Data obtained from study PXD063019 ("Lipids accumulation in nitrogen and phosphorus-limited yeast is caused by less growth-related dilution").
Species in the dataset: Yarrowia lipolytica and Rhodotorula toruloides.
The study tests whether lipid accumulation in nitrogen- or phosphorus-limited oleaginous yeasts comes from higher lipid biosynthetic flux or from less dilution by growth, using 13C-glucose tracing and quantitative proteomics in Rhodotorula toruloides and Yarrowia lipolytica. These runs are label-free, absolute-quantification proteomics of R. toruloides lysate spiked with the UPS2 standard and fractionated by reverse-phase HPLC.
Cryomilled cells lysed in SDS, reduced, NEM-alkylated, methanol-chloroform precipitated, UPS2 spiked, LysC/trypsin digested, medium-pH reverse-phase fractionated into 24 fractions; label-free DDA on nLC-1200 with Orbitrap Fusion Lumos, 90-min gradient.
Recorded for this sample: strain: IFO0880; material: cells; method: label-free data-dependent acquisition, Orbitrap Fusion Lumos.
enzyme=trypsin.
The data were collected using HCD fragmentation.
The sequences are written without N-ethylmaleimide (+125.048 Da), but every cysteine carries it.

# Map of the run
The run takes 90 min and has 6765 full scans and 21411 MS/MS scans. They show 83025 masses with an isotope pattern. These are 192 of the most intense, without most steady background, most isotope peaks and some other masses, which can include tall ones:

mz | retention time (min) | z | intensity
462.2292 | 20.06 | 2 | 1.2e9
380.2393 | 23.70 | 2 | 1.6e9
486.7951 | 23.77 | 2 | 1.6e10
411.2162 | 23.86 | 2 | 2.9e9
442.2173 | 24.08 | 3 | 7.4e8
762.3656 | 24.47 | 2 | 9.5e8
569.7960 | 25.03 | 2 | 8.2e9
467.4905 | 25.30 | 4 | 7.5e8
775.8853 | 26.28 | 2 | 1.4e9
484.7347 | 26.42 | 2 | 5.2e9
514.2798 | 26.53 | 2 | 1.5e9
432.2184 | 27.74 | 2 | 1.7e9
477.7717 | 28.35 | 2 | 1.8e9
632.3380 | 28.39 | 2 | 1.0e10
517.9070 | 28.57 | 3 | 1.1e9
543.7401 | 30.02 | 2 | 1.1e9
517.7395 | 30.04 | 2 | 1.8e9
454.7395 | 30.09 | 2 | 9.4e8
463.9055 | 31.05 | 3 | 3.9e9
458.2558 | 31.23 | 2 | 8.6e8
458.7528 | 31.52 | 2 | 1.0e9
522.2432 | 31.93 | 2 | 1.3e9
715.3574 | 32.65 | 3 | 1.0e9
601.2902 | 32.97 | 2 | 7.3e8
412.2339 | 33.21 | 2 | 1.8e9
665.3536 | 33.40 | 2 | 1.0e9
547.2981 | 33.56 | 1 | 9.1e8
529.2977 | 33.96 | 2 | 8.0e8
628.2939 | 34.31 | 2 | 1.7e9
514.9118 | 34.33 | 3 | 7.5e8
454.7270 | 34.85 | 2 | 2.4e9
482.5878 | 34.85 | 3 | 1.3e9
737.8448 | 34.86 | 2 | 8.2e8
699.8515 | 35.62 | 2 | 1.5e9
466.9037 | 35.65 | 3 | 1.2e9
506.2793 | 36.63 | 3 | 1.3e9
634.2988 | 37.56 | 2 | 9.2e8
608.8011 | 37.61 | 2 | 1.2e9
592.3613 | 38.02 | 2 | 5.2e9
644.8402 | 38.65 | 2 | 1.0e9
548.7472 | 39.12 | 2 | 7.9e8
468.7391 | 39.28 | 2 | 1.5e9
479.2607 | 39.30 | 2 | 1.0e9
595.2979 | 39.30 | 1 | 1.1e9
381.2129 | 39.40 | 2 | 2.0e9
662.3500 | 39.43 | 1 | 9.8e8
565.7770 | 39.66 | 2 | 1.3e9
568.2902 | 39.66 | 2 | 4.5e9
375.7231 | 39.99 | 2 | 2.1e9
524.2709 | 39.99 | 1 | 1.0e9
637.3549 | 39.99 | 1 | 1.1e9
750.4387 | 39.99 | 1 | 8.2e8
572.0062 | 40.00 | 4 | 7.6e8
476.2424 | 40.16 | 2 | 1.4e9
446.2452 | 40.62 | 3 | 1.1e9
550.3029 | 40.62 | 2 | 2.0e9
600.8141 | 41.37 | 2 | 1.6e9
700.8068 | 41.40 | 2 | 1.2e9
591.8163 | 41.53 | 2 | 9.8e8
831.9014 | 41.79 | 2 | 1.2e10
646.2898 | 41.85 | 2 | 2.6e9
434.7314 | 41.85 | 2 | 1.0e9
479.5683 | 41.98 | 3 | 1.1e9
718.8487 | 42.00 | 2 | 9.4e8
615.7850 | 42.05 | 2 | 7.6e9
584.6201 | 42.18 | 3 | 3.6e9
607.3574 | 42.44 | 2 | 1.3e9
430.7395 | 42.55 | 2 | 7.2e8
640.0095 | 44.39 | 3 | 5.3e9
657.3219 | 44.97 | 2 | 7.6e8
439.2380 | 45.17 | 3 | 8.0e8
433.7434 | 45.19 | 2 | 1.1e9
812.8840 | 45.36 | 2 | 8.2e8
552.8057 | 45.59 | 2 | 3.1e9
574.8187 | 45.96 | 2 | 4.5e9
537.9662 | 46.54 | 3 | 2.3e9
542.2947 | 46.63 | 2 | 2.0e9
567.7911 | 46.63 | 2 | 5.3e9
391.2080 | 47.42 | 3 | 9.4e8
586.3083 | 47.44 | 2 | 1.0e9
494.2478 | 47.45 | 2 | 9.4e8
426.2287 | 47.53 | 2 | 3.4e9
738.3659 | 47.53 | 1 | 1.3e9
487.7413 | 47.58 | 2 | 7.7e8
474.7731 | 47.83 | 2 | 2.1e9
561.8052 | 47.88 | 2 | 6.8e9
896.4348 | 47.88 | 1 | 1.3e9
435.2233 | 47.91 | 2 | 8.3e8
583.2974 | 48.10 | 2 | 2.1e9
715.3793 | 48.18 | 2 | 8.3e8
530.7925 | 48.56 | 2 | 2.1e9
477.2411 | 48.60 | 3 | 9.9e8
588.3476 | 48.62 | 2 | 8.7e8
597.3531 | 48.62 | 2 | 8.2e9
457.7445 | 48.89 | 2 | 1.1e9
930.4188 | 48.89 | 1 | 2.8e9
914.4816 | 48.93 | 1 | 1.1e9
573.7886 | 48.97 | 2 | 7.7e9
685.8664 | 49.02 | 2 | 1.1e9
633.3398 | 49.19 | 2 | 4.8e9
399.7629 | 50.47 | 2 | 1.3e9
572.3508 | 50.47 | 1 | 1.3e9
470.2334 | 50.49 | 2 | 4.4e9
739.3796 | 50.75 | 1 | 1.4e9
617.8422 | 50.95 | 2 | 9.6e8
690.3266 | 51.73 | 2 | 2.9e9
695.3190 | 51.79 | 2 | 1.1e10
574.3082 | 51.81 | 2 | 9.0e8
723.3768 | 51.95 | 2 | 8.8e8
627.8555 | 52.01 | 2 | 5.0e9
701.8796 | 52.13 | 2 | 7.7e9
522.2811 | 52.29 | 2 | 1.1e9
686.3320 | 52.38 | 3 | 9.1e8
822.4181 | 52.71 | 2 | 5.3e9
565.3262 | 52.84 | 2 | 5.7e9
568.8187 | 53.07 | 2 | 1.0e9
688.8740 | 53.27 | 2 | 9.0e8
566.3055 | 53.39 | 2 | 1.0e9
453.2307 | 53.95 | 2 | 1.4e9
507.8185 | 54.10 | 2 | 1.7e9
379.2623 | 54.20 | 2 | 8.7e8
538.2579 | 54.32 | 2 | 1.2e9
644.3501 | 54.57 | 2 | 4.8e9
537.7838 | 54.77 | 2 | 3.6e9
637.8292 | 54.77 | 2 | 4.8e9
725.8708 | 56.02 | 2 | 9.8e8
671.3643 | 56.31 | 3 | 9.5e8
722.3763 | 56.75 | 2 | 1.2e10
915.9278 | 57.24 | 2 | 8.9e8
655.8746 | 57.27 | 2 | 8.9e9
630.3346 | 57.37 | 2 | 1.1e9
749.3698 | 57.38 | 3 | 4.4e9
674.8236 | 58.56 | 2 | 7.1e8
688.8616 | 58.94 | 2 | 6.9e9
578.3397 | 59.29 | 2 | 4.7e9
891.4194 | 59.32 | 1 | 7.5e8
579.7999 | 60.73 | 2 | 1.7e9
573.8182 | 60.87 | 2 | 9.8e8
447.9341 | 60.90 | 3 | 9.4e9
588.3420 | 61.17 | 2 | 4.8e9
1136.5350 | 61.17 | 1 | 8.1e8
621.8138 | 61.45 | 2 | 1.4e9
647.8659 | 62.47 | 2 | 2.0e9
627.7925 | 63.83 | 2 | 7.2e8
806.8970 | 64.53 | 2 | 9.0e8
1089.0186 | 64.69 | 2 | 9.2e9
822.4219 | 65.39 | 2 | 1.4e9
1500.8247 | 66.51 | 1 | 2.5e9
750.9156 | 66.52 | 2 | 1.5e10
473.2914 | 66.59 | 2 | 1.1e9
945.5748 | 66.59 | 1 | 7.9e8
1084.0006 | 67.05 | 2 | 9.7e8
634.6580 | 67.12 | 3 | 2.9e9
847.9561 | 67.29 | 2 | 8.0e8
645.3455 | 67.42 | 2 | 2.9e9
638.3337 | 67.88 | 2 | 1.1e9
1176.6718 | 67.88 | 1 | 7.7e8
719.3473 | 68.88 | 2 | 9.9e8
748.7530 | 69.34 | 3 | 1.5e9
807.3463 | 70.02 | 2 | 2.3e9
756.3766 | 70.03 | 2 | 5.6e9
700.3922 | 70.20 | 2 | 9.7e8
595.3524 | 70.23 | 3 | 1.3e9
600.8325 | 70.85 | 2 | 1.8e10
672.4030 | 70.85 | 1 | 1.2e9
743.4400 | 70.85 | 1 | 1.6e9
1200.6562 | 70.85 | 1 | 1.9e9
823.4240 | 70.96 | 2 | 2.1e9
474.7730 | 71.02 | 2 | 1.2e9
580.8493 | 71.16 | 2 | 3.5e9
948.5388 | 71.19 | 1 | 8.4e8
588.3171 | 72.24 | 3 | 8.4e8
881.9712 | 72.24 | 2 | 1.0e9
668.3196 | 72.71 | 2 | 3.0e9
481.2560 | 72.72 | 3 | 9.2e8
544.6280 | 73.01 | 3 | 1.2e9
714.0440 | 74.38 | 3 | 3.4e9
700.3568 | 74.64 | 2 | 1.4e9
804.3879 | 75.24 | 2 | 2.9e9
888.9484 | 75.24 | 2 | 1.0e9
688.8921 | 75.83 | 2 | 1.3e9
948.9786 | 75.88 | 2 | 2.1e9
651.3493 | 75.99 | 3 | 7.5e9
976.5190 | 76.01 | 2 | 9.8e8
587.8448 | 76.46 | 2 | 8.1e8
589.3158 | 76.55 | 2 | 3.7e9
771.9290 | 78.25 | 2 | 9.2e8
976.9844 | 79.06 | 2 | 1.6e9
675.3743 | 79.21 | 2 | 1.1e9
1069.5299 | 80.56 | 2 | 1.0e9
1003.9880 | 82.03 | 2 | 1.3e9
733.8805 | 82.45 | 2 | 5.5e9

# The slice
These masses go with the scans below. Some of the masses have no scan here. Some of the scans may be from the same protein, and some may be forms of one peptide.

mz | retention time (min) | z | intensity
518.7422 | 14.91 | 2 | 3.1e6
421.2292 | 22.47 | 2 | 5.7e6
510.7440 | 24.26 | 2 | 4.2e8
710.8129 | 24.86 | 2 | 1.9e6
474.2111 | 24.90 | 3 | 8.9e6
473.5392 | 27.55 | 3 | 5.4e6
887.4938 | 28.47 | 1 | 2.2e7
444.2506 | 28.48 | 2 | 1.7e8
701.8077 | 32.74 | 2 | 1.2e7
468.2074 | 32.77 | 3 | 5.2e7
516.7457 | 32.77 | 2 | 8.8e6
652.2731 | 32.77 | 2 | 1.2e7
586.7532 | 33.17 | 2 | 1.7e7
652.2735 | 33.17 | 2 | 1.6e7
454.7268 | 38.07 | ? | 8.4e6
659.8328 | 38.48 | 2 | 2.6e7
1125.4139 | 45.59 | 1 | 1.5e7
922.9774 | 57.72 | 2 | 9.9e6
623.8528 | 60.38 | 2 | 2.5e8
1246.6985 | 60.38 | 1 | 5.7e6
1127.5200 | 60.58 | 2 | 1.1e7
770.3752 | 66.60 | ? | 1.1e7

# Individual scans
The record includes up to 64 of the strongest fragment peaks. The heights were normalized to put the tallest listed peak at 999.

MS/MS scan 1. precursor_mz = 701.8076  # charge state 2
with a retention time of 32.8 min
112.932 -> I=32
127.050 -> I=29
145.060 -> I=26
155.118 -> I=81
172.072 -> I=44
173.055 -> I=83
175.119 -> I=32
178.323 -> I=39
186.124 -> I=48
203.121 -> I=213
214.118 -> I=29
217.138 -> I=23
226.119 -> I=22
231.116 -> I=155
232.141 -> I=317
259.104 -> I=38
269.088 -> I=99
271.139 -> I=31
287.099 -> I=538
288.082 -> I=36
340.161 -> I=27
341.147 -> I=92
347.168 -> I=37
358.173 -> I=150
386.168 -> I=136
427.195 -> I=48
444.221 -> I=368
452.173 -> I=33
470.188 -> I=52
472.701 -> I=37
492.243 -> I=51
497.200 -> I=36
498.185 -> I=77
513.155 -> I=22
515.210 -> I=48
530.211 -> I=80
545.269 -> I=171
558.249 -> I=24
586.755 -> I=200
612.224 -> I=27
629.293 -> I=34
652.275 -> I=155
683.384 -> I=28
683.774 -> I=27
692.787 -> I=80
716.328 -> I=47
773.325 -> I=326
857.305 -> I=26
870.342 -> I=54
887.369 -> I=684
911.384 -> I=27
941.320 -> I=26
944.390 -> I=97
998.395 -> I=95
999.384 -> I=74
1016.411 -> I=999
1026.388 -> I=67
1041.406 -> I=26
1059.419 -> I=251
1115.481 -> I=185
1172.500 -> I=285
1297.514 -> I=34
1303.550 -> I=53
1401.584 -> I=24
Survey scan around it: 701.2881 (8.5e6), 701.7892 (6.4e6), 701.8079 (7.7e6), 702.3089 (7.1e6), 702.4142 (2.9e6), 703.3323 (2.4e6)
Best candidate: VMIDCSHGNSSK
Conf.: 99%
Explained peaks: a2 (203.121), b2 (231.116), internal GNS (259.104), y8^2+ (472.701), y5 (492.243), y9^2+ (530.211), y10^2+ (586.755), y6 (629.293), y11^2+ (652.275), y7 (716.328), b7 (911.384), y8 (944.390), y9-H2O (1041.406), y9 (1059.419), y10 (1172.500), y11 (1303.550)
Likely interfering peptide: DGNVENCTPDGR (2+, m/z 701.29): b2 (173.055), y1 (175.119), y2 (232.141), b3 (287.099), y3 (347.168), b4 (386.168), y4 (444.221), b5 (515.210), y5 (545.269), y6 (773.325), b7 (857.305), y7 (887.369), y8 (1016.411), y9 (1115.481)

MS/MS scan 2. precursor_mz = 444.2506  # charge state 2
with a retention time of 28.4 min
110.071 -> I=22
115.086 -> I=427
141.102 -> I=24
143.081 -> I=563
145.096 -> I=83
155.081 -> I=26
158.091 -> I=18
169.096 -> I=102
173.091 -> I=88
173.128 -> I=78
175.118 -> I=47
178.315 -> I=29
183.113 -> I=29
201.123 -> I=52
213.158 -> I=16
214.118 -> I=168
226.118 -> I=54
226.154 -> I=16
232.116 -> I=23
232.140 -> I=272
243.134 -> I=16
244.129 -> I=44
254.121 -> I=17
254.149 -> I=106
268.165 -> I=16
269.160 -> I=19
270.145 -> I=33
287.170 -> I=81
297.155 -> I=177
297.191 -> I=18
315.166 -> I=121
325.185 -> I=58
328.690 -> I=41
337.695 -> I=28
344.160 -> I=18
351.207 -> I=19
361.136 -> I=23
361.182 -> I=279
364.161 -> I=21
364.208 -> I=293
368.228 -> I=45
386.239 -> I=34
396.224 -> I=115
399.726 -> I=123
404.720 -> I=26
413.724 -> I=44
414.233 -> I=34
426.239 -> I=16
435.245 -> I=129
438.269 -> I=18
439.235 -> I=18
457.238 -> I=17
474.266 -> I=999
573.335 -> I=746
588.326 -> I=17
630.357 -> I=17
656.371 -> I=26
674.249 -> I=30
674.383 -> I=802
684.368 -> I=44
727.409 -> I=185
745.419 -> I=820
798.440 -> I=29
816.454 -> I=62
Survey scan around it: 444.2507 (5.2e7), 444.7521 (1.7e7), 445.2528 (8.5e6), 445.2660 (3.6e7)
Best candidate: AAATVLEGR
Conf.: 99%
Explained peaks: a2 (115.086), b2 (143.081), internal AT-CO (145.096), internal AT-H2O (155.081), y1-NH3 (158.091), internal AT (173.091), internal TV-CO (173.128), y1 (175.118), internal TV-H2O (183.113), internal TV (201.123), internal VL (213.158), b3 (214.118), internal AAT-H2O (226.118), y2 (232.140), internal LE (243.134), internal AAT (244.129), y5^2+ (287.170), b4-H2O (297.155), b4 (315.166), y6-H2O^2+ (328.690), y6^2+ (337.695), y3-NH3 (344.160), y3 (361.182), y7-H2O^2+ (364.208), a5 (386.239), b5-H2O (396.224), y8-H2O^2+ (399.726), b5 (414.233), precursor-H2O^2+ (435.245), y4-NH3 (457.238), y4 (474.266), y5 (573.335), y6 (674.383), y7-H2O (727.409), y7 (745.419), y8-H2O (798.440), y8 (816.454)

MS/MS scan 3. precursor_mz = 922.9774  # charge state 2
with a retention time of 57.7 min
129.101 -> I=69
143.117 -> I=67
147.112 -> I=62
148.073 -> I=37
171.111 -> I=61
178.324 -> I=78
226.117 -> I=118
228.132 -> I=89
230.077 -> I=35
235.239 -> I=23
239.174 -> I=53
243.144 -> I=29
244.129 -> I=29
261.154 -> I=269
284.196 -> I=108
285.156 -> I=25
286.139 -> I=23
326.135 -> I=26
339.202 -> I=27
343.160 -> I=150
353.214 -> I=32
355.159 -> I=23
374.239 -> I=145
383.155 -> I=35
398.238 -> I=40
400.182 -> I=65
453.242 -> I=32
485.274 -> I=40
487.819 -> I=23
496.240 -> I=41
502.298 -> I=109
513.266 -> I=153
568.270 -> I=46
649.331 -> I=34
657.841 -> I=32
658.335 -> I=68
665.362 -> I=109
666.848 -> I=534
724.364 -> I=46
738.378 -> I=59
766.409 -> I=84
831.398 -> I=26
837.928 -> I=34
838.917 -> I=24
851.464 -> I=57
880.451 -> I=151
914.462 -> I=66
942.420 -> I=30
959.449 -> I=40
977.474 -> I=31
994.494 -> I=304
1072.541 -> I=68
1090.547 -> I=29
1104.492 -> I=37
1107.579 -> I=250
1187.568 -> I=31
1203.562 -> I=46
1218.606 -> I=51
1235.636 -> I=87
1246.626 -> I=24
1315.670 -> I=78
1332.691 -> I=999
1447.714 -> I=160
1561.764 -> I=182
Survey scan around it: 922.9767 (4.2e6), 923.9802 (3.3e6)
Best candidate: GLINDPQLNNTYQINK
Conf.: 99%
Explained peaks: y1-H2O (129.101), a2 (143.117), y1 (147.112), b2 (171.111), internal PQ (226.117), internal IN (228.132), internal ND (230.077), y2-H2O (243.144), y2-NH3 (244.129), y2 (261.154), b3 (284.196), internal PQL (339.202), internal IND (343.160), y3 (374.239), b4 (398.238), internal PQLN (453.242), y4-NH3 (485.274), b5-NH3 (496.240), y4 (502.298), b5 (513.266), y11-H2O^2+ (657.841), y11-NH3^2+ (658.335), y5 (665.362), y11^2+ (666.848), y12^2+ (724.364), b7 (738.378), y6 (766.409), y14^2+ (837.928), b8 (851.464), y7 (880.451), precursor-NH3^2+ (914.462), y8-NH3 (977.474), y8 (994.494), y9-NH3 (1090.547), y9 (1107.579), y10-NH3 (1218.606), y10 (1235.636), y11-NH3 (1315.670), y11 (1332.691), y12 (1447.714), y13 (1561.764)

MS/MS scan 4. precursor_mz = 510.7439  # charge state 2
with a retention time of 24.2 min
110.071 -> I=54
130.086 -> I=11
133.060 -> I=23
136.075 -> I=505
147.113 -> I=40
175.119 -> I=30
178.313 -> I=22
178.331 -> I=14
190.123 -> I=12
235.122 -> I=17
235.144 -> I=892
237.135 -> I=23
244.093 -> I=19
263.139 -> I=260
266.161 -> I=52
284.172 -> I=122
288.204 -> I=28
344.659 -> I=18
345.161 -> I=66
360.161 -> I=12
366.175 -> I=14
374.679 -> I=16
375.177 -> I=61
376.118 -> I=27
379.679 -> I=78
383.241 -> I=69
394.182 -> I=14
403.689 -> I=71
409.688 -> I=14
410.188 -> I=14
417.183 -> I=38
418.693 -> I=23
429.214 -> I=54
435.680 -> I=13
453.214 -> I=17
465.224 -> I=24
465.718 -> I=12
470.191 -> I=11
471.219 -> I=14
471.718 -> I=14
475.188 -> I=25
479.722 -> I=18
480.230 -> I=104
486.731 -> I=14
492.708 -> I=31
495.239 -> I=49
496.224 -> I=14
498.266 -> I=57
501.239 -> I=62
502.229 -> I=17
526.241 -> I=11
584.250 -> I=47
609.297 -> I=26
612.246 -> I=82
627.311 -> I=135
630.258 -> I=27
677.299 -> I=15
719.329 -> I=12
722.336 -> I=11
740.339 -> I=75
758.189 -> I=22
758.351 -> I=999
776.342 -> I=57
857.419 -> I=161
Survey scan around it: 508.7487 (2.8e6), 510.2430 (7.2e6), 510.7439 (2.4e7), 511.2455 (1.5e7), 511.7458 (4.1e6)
Best candidate: YVMEDVHK
Conf.: 99%
Explained peaks: H immonium (110.071), y1-NH3 (130.086), Y immonium (136.075), y1 (147.113), a2 (235.144), internal VH (237.135), b2 (263.139), y2-H2O (266.161), y2 (284.172), internal VME (360.161), internal MED (376.118), y6^2+ (379.679), y3 (383.241), b3 (394.182), y7^2+ (429.214), internal VMED (475.188), y4 (498.266), precursor-NH3^2+ (502.229), y5-H2O (609.297), y5 (627.311), y6-H2O (740.339), y6 (758.351), y7 (857.419)

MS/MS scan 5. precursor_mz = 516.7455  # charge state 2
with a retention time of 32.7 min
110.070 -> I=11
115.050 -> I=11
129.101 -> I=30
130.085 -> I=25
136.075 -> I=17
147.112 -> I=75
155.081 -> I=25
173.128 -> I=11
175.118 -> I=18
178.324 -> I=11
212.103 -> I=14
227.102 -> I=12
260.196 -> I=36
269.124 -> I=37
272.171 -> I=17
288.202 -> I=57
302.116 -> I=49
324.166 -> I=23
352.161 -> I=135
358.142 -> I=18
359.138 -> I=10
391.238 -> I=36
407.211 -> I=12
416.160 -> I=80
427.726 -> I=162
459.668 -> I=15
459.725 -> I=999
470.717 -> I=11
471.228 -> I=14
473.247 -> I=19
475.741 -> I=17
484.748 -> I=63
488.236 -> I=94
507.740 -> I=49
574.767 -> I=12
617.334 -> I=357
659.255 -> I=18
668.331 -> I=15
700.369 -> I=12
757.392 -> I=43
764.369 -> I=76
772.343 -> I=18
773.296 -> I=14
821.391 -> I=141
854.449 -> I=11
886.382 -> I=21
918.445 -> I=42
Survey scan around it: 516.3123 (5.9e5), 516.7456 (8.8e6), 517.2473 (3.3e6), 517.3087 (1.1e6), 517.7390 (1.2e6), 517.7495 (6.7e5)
Best candidate: GGPGM[Oxidation]PEMLK
Conf.: 99%
Explained peaks: b2 (115.050), y1-H2O (129.101), y1-NH3 (130.085), y1 (147.112), internal GP (155.081), b3 (212.103), internal PE (227.102), y2 (260.196), b4 (269.124), internal PGM[Oxidation] (302.116), b5-CH4SO (352.161), internal PEM (358.142), internal GPGM[Oxidation] (359.138), y3 (391.238), b5 (416.160), y8-CH4SO^2+ (427.726), y8^2+ (459.725), internal PEML (471.228), precursor-CH4SO^2+ (484.748), y9^2+ (488.236), precursor-H2O^2+ (507.740), y5 (617.334), internal PGM[Oxidation]PEM (659.255), y6-CH4SO (700.369), y7-CH4SO (757.392), y6 (764.369), b8 (773.296), y7 (821.391), y8-CH4SO (854.449), b9 (886.382), y8 (918.445)

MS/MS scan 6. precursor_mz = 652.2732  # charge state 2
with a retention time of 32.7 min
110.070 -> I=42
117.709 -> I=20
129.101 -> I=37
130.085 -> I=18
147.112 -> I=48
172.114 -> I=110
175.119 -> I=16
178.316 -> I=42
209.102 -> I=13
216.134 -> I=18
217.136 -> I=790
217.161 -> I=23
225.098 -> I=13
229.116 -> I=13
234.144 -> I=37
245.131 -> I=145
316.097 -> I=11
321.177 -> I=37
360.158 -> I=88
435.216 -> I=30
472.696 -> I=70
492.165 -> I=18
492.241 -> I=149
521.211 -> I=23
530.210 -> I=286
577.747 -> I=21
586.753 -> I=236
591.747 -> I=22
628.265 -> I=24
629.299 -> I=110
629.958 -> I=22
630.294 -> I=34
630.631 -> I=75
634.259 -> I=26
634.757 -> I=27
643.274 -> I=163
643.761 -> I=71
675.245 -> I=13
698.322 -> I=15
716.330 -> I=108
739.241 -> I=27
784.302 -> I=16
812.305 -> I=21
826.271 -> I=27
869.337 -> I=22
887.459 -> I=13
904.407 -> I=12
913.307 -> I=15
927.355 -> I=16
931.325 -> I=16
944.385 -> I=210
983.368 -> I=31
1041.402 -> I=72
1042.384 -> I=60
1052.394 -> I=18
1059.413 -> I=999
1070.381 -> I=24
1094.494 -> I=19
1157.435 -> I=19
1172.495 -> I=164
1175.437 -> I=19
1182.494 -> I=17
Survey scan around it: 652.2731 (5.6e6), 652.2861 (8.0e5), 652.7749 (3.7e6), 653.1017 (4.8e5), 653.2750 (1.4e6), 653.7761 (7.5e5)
Compared with scan 1, this peptide measures about 99.07 Da lighter. The peaks in common include scan 1's y6, y7, y8, y8^2+, y9, y9^2+, y10 and y10^2+. Moved by the same mass: scan 1's b7 to 812.305 (b6 here).
Best candidate: MIDCSHGNSSK
Conf.: 99%
Explained peaks: H immonium (110.070), y1-H2O (129.101), y1-NH3 (130.085), y1 (147.112), y2-H2O (216.134), a2 (217.136), internal SH (225.098), internal ID (229.116), y2 (234.144), b2 (245.131), internal CS (316.097), y3 (321.177), b3 (360.158), y4 (435.216), y8^2+ (472.696), y5 (492.241), y9^2+ (530.210), y10-H2O^2+ (577.747), y10^2+ (586.753), y6 (629.299), precursor-NH3^2+ (643.761), b5 (675.245), y7-H2O (698.322), y7 (716.330), b6 (812.305), y8-NH3 (927.355), y8 (944.385), b8 (983.368), y9-H2O (1041.402), y9-NH3 (1042.384), b9-H2O (1052.394), y9 (1059.413), b10 (1157.435), y10 (1172.495)

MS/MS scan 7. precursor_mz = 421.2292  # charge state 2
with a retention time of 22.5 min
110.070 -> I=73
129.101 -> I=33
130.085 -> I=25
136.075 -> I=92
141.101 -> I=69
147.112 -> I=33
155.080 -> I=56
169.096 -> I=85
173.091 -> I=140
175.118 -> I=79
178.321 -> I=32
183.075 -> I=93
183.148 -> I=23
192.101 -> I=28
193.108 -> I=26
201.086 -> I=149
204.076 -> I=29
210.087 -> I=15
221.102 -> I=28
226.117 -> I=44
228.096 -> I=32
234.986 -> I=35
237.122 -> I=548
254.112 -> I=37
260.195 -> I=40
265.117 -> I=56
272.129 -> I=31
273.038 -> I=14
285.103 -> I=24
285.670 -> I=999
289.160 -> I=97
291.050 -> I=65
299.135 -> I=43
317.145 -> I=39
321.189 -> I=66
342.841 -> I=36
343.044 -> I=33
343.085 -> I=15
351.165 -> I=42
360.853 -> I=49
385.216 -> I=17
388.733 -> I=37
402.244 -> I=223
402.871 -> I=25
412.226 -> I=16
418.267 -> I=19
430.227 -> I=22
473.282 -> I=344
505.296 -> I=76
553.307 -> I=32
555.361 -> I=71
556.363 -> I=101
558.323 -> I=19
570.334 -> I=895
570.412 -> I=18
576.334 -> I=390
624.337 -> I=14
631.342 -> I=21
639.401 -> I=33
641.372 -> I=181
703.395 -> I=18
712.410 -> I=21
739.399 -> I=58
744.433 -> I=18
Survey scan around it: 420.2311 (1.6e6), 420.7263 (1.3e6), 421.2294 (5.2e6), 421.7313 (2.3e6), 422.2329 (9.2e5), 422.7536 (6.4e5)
Best candidate: EAAPALNR
Conf.: 99%
Explained peaks: internal AP-CO (141.101), internal AP (169.096), a2 (173.091), y1 (175.118), b2-H2O (183.075), b2 (201.086), b3-H2O (254.112), y5^2+ (285.670), y2 (289.160), y6^2+ (321.189), b4-H2O (351.165), y3-NH3 (385.216), y3 (402.244), precursor-H2O^2+ (412.226), y4 (473.282), y5 (570.334), y6-NH3 (624.337), y6 (641.372), y7 (712.410)
Likely interfering peptide: TYASSALK (2+, m/z 420.73): y1 (147.112), y2 (260.195), b2 (265.117), y4 (418.267), y5 (505.296), y6 (576.334), y7 (739.399)

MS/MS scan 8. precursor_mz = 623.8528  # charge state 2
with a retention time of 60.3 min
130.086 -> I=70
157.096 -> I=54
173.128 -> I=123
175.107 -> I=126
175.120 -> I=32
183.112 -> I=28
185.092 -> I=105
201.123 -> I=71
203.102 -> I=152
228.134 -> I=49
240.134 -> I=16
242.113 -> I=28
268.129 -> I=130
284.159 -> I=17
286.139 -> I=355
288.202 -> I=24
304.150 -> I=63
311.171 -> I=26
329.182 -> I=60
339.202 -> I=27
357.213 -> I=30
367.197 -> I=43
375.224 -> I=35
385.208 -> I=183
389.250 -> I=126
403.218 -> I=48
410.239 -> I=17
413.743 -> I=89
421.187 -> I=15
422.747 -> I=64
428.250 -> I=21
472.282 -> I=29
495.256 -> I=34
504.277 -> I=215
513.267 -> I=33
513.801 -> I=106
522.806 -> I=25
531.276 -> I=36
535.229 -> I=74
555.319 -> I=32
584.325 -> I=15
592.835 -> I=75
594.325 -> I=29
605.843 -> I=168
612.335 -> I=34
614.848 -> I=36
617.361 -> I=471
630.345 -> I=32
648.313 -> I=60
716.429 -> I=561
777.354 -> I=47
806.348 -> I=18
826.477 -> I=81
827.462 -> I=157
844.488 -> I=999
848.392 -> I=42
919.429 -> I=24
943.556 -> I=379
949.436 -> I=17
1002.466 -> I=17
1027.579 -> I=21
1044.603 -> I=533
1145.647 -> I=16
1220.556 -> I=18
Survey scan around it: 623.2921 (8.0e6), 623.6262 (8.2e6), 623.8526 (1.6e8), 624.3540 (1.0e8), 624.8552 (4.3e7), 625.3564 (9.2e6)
Best candidate: TTTVQVLDTLR
Conf.: 99%
Explained peaks: internal TV-CO (173.128), a2 (175.107), y1 (175.120), internal TV-H2O (183.112), b2-H2O (185.092), internal TV (201.123), b2 (203.102), internal VQ (228.134), b3-H2O (286.139), y2 (288.202), b3 (304.150), internal TVQ-H2O (311.171), internal TVQ (329.182), a4 (375.224), b4-H2O (385.208), y3 (389.250), b4 (403.218), y7-H2O^2+ (413.743), y7^2+ (422.747), internal TVQV (428.250), y8^2+ (472.282), y4 (504.277), b5-H2O (513.267), y9-H2O^2+ (513.801), y9^2+ (522.806), b5 (531.276), b6-H2O (612.335), precursor-H2O^2+ (614.848), y5 (617.361), b6 (630.345), y6 (716.429), y7-H2O (826.477), y7-NH3 (827.462), y7 (844.488), y8 (943.556), y9-NH3 (1027.579), y9 (1044.603), y10 (1145.647)

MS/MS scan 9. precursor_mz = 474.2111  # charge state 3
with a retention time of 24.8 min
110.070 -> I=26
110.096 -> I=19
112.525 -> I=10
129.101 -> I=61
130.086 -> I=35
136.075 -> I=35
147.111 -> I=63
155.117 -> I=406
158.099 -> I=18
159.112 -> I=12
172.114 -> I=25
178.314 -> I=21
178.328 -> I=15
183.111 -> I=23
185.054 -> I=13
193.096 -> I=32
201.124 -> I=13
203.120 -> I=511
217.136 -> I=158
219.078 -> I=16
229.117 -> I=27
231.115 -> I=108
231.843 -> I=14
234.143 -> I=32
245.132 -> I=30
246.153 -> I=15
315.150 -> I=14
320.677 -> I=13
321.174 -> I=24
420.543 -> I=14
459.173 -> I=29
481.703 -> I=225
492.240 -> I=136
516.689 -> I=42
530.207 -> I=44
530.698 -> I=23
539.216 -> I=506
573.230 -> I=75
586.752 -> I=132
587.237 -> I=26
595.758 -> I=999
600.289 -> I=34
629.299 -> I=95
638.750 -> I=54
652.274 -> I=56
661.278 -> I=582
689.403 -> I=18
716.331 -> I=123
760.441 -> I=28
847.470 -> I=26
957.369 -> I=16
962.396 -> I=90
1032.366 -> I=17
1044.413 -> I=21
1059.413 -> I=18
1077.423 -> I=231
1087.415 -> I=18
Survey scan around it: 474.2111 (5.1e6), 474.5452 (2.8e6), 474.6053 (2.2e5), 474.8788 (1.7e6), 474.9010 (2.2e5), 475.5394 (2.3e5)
Best candidate: VM[Oxidation]IDCSHGNSSK via the M+2 peak
Conf.: 90%
Explained peaks: H immonium (110.070), y1-H2O (129.101), y1-NH3 (130.086), y1 (147.111), b2-CH4SO (183.111), y2 (234.143), y6^2+ (315.150), y3 (321.174), y5 (492.240), y9^2+ (530.207), y10^2+ (586.752), y6 (629.299), y7 (716.331), y9 (1059.413)

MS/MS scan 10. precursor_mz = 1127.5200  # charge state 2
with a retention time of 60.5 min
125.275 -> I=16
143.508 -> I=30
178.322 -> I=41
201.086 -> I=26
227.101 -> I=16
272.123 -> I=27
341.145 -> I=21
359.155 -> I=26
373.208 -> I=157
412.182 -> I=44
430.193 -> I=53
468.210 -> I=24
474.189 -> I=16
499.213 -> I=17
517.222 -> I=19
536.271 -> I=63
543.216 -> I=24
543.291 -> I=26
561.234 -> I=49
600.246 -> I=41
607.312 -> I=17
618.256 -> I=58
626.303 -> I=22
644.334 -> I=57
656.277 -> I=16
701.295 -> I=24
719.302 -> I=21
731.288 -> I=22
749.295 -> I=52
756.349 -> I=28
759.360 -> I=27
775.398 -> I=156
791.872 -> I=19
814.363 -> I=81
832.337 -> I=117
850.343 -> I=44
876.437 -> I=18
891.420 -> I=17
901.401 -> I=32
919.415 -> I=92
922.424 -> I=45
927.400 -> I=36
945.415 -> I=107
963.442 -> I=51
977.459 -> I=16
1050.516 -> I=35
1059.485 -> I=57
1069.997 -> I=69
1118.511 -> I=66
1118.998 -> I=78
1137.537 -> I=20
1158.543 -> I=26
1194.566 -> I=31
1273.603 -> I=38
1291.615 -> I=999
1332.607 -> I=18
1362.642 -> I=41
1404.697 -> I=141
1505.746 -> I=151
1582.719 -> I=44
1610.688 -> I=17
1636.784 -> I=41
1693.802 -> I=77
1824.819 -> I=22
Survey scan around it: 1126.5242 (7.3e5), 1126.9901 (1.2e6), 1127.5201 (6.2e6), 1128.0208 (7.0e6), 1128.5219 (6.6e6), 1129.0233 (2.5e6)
Best candidate: SAAEAMGMTLPGSSSTPAAYPEK
Conf.: 99%
Explained peaks: internal AE (201.086), internal PE (227.101), internal AAE (272.123), b4-H2O (341.145), b4 (359.155), y3 (373.208), b5-H2O (412.182), b5 (430.193), internal PGSSST (517.222), y4 (536.271), b6-H2O (543.216), b6 (561.234), b7-H2O (600.246), y5 (607.312), b7 (618.256), b8-H2O (731.288), b8 (749.295), y7 (775.398), b9-H2O (832.337), b9 (850.343), y8 (876.437), b10-H2O (945.415), y10 (1050.516), precursor-H2O^2+ (1118.511), precursor-NH3^2+ (1118.998), y11 (1137.537), y12 (1194.566), y13-H2O (1273.603), y13 (1291.615), y14 (1404.697), y15 (1505.746), y16 (1636.784), y17 (1693.802)

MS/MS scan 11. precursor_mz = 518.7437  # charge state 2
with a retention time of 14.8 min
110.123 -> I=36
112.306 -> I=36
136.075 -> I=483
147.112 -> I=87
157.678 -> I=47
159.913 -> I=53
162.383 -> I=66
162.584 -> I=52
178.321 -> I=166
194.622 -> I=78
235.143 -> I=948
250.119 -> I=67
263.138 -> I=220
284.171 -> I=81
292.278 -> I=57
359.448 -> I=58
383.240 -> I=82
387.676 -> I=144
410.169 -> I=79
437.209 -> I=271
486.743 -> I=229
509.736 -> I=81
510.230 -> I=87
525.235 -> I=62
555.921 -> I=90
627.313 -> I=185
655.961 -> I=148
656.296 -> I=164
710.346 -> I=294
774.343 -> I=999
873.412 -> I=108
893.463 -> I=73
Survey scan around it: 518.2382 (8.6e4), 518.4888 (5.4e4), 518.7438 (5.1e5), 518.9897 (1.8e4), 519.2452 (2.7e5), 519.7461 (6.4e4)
Relative to scan 4, the neutral mass is about 16.00 Da heavier. The peaks in common include that scan's b2, y1, y2, y3 and y5. Shifted by that mass, divided by the ion's charge: that scan's y6 to 774.343, y6^2+ to 387.676, y7 to 873.412, y7^2+ to 437.209.
Best candidate: YVM[Oxidation]EDVHK
Conf.: 95%
Explained peaks: Y immonium (136.075), y1 (147.112), a2 (235.143), b2 (263.138), y2 (284.171), y3 (383.240), y6^2+ (387.676), b3 (410.169), y7^2+ (437.209), precursor-CH4SO^2+ (486.743), precursor-H2O^2+ (509.736), precursor-NH3^2+ (510.230), y5 (627.313), y6-CH4SO (710.346), y6 (774.343), y7 (873.412)

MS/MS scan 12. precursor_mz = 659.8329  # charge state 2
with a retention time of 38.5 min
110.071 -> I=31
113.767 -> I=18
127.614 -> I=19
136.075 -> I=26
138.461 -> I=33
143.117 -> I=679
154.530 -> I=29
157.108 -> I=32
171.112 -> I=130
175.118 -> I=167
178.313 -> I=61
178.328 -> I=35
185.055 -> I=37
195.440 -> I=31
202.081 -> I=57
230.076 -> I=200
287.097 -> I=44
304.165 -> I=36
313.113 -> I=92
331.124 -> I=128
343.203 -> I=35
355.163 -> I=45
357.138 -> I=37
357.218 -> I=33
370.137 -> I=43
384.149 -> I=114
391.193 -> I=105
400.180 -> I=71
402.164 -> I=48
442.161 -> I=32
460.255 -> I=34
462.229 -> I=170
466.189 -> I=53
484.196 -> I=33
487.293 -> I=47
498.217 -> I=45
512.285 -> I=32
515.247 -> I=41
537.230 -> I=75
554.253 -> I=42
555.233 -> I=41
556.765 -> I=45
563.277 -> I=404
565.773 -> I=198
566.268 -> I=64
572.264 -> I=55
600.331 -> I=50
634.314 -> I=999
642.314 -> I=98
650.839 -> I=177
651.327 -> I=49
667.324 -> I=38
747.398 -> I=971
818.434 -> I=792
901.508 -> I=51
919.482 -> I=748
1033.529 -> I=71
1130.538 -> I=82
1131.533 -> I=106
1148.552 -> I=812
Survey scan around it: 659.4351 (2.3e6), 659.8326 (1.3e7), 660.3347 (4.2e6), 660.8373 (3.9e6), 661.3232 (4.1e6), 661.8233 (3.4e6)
Best candidate: GIDNTALATASER
Conf.: 99%
Explained peaks: a2 (143.117), y1-H2O (157.108), b2 (171.112), y1 (175.118), internal DN-CO (202.081), internal DN (230.076), internal DNT-H2O (313.113), internal DNT (331.124), y3 (391.193), b4 (400.180), internal DNTA (402.164), y4 (462.229), b6-H2O (554.253), y5 (563.277), y11-H2O^2+ (565.773), y11-NH3^2+ (566.268), b6 (572.264), y6 (634.314), y7 (747.398), y8 (818.434), y9 (919.482), y10 (1033.529), y11-H2O (1130.538), y11-NH3 (1131.533), y11 (1148.552)

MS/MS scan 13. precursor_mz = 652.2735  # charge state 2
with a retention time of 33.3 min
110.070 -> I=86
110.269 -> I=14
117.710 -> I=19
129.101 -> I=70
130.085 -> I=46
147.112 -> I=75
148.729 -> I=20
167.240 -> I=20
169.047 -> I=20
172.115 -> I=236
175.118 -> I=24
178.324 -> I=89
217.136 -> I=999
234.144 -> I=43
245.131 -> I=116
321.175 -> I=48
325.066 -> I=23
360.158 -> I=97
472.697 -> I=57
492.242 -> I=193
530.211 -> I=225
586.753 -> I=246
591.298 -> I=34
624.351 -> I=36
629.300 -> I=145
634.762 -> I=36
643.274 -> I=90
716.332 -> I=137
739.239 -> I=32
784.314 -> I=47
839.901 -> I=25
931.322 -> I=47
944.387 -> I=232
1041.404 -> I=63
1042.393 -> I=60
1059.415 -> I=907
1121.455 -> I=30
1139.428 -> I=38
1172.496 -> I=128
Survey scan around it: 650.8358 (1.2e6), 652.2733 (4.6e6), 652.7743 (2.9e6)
Same precursor as scan 6. Recurring here: that scan's y6, y7, y8, y8^2+, y9, y9^2+, y10 and y10^2+.
Best candidate: MIDCSHGNSSK
Conf.: 99%
Explained peaks: H immonium (110.070), y1-H2O (129.101), y1-NH3 (130.085), y1 (147.112), a2 (217.136), y2 (234.144), b2 (245.131), y3 (321.175), b3 (360.158), y8^2+ (472.697), y5 (492.242), y9^2+ (530.211), y10^2+ (586.753), y6 (629.300), precursor-H2O^2+ (643.274), y7 (716.332), y8 (944.387), y9-H2O (1041.404), y9-NH3 (1042.393), y9 (1059.415), b10-H2O (1139.428), y10 (1172.496)

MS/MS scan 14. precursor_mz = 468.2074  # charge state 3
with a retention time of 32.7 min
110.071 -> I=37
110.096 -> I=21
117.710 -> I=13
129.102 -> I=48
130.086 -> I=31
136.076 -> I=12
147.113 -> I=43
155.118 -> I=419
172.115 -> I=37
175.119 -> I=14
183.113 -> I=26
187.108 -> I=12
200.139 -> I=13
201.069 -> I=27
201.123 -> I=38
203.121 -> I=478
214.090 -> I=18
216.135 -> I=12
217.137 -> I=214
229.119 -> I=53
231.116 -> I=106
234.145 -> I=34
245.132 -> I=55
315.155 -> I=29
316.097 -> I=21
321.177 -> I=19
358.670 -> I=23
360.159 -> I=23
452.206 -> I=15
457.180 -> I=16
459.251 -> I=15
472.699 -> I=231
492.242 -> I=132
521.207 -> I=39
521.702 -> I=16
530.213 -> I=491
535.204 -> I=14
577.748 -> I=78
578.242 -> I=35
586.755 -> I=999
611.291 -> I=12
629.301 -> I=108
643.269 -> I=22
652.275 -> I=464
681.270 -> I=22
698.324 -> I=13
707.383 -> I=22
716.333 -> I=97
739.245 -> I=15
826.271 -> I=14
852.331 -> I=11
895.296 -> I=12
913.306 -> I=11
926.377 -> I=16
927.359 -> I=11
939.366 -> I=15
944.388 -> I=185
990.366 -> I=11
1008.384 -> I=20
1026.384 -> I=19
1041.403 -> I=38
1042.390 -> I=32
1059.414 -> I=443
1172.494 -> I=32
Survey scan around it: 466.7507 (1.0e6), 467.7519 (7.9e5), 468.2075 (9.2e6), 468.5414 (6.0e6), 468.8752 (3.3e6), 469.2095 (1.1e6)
Same neutral mass as scan 1, at another charge and at about the same time. Shared peaks include that scan's y7, y8, y8^2+, y9, y9^2+, y10, y10^2+ and y11^2+.
Best candidate: VMIDCSHGNSSK
Conf.: 99%
Explained peaks: H immonium (110.071), y1-H2O (129.102), y1-NH3 (130.086), y1 (147.113), internal ID-CO (201.123), a2 (203.121), y2-H2O (216.135), internal MI-CO (217.137), internal ID (229.119), b2 (231.116), y2 (234.145), internal MI (245.132), y6^2+ (315.155), internal CS (316.097), y3 (321.177), y7^2+ (358.670), internal MID (360.159), y8^2+ (472.699), y5 (492.242), y9-H2O^2+ (521.207), y9-NH3^2+ (521.702), y9^2+ (530.213), y10-H2O^2+ (577.748), y10-NH3^2+ (578.242), y10^2+ (586.755), y6-H2O (611.291), y6 (629.301), y11-H2O^2+ (643.269), y11^2+ (652.275), y7-H2O (698.324), y7 (716.333), y8-H2O (926.377), y8-NH3 (927.359), y8 (944.388), y9-H2O (1041.403), y9-NH3 (1042.390), y9 (1059.414), y10 (1172.494)

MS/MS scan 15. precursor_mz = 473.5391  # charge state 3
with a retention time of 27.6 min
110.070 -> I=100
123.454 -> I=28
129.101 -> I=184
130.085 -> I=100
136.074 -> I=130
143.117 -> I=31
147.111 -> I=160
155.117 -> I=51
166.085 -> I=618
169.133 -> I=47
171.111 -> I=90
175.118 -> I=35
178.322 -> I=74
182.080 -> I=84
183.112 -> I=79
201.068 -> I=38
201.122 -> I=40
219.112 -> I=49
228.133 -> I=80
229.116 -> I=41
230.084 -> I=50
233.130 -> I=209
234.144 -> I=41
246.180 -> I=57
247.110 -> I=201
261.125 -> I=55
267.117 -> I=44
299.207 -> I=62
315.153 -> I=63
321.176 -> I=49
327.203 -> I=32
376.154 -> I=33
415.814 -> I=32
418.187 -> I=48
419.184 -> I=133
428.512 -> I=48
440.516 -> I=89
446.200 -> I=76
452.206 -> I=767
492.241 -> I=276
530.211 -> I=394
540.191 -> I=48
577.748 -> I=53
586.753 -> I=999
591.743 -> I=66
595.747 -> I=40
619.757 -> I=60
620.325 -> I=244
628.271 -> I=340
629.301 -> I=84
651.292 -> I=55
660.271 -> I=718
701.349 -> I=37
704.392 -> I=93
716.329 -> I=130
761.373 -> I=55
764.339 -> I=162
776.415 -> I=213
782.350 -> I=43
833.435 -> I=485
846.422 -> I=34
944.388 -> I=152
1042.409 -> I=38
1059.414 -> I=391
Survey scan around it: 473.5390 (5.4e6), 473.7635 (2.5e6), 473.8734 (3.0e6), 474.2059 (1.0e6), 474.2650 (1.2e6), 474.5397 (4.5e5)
Relative to scan 1, this peptide measures about 15.99 Da heavier. The peaks in common include scan 1's y5, y6, y7, y8, y9, y9^2+ and y10^2+. Shifted by that mass, divided by the ion's charge: scan 1's b2 to 247.110, y11^2+ to 660.271.
Best candidate: VM[Oxidation]IDCSHGNSSK
Conf.: 99%
Explained peaks: H immonium (110.070), y1-H2O (129.101), y1-NH3 (130.085), y1 (147.111), b2-CH4SO (183.112), internal ID-CO (201.122), internal ID (229.116), internal M[Oxidation]I-CO (233.130), y2 (234.144), b2 (247.110), internal M[Oxidation]I (261.125), y6^2+ (315.153), y3 (321.176), internal M[Oxidation]ID (376.154), y11^3+ (440.516), precursor-CH4SO^3+ (452.206), y5 (492.241), y9^2+ (530.211), y10-H2O^2+ (577.748), y10^2+ (586.753), y11-CH4SO^2+ (628.271), y6 (629.301), y11^2+ (660.271), y7 (716.329), y8 (944.388), y9 (1059.414)
Likely interfering peptide: IGGVGTTDVK (2+, m/z 473.76): b2 (171.111), b3 (228.133), y2 (246.180), b4 (327.203), y6 (620.325), b8 (701.349), y8 (776.415), y9 (833.435)

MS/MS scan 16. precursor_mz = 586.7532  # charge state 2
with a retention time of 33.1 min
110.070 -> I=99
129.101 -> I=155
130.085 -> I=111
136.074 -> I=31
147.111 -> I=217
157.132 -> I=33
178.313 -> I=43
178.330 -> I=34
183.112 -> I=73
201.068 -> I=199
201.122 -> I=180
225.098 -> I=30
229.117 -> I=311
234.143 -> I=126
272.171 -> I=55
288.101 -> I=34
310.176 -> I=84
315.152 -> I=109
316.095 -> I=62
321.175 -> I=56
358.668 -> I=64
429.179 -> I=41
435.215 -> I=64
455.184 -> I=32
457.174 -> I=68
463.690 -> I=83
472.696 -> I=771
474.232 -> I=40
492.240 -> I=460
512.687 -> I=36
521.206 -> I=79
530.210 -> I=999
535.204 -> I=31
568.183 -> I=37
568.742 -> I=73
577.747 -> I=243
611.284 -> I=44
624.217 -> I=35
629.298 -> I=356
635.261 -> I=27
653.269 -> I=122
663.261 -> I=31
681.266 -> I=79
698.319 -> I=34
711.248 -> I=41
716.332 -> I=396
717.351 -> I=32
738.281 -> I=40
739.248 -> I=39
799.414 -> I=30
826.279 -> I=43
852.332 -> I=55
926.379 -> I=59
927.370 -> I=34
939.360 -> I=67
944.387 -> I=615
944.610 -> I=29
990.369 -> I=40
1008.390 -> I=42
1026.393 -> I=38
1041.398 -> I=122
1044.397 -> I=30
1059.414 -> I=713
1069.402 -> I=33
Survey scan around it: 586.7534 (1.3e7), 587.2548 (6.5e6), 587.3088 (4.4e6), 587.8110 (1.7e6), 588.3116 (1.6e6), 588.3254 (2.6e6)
Relative to scan 6, this peptide measures about 131.04 Da lighter. The peaks in common include that scan's y4, y5, y6, y7, y8, y8^2+, y9 and y9^2+. Moved by the same mass: scan 6's b3 to 229.117 (b2 here), b6 to 681.266 (b5 here), b8 to 852.332 (b7 here), b10 to 1026.393 (b9 here).
Best candidate: IDCSHGNSSK
Conf.: 99%
Explained peaks: H immonium (110.070), y1-H2O (129.101), y1-NH3 (130.085), y1 (147.111), a2 (201.122), internal SH (225.098), b2 (229.117), y2 (234.143), internal CS-CO (288.101), y6^2+ (315.152), internal CS (316.095), y3 (321.175), y7^2+ (358.668), a3 (429.179), y4 (435.215), b3 (457.174), y8-H2O^2+ (463.690), y8^2+ (472.696), y5-H2O (474.232), y5 (492.240), y9-H2O^2+ (521.206), y9^2+ (530.210), internal DCSH (568.183), precursor-H2O^2+ (577.747), y6-H2O (611.284), y6 (629.298), a5 (653.269), b5-H2O (663.261), b5 (681.266), y7-H2O (698.319), y7 (716.332), b6 (738.281), b7 (852.332), y8-H2O (926.379), y8-NH3 (927.370), b8 (939.360), y8 (944.387), b9-H2O (1008.390), b9 (1026.393), y9-H2O (1041.398), y9 (1059.414)

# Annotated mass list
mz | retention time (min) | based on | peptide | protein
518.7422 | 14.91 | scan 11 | YVM[Oxidation]EDVHK | dihydroxy-acid dehydratase (A0A0K3CMD9)
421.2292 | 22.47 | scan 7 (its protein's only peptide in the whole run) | EAAPALNR | mRNA 3'-end-processing protein RNA14 (A0A0K3C5W3) (rests on one peptide)
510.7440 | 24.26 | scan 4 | YVMEDVHK | dihydroxy-acid dehydratase (A0A0K3CMD9)
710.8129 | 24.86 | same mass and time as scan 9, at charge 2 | VM[Oxidation]IDCSHGNSSK via the M+2 peak | 3-deoxy-7-phosphoheptulonate synthase (A0A2T0AFG1)
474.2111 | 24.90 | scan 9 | VM[Oxidation]IDCSHGNSSK via the M+2 peak | 3-deoxy-7-phosphoheptulonate synthase (A0A2T0AFG1)
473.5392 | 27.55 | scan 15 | VM[Oxidation]IDCSHGNSSK | 3-deoxy-7-phosphoheptulonate synthase (A0A2T0AFG1)
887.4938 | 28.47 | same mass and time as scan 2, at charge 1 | AAATVLEGR | 3-deoxy-7-phosphoheptulonate synthase (A0A2T0AFG1)
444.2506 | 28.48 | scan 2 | AAATVLEGR | 3-deoxy-7-phosphoheptulonate synthase (A0A2T0AFG1)
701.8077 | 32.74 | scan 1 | VMIDCSHGNSSK | 3-deoxy-7-phosphoheptulonate synthase (A0A2T0AFG1)
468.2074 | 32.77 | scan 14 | VMIDCSHGNSSK | 3-deoxy-7-phosphoheptulonate synthase (A0A2T0AFG1)
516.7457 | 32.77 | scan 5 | GGPGM[Oxidation]PEMLK | dihydroxy-acid dehydratase (A0A0K3CMD9)
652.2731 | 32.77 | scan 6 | MIDCSHGNSSK | 3-deoxy-7-phosphoheptulonate synthase (A0A2T0AFG1)
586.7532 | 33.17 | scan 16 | IDCSHGNSSK | 3-deoxy-7-phosphoheptulonate synthase (A0A2T0AFG1)
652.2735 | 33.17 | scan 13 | MIDCSHGNSSK | 3-deoxy-7-phosphoheptulonate synthase (A0A2T0AFG1)
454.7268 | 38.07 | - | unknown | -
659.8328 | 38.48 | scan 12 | GIDNTALATASER | 3-deoxy-7-phosphoheptulonate synthase (A0A2T0AFG1)
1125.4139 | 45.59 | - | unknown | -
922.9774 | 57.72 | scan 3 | GLINDPQLNNTYQINK | 3-deoxy-7-phosphoheptulonate synthase (A0A2T0AFG1)
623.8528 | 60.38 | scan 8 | TTTVQVLDTLR | 3-deoxy-7-phosphoheptulonate synthase (A0A2T0AFG1)
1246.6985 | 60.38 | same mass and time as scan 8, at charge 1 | TTTVQVLDTLR | 3-deoxy-7-phosphoheptulonate synthase (A0A2T0AFG1)
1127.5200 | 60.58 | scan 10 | SAAEAMGMTLPGSSSTPAAYPEK | dihydroxy-acid dehydratase (A0A0K3CMD9)
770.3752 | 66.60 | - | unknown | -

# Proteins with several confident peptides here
- Scans 1, 2, 3, 6, 8, 9, 12, 13, 14, 15 and 16: 7 peptides of 3-deoxy-7-phosphoheptulonate synthase (AAT19DRAFT_12155, A0A2T0AFG1). These scans cover residues 45-53, 119-134, 276-287, 350-360 and 378-390 of its 409 residues.
- Scans 4, 5, 10 and 11: 3 peptides of dihydroxy-acid dehydratase (FGENESH: predicted gene_10.338, A0A0K3CMD9). These scans cover residues 228-250, 335-342 and 464-473 of its 582 residues.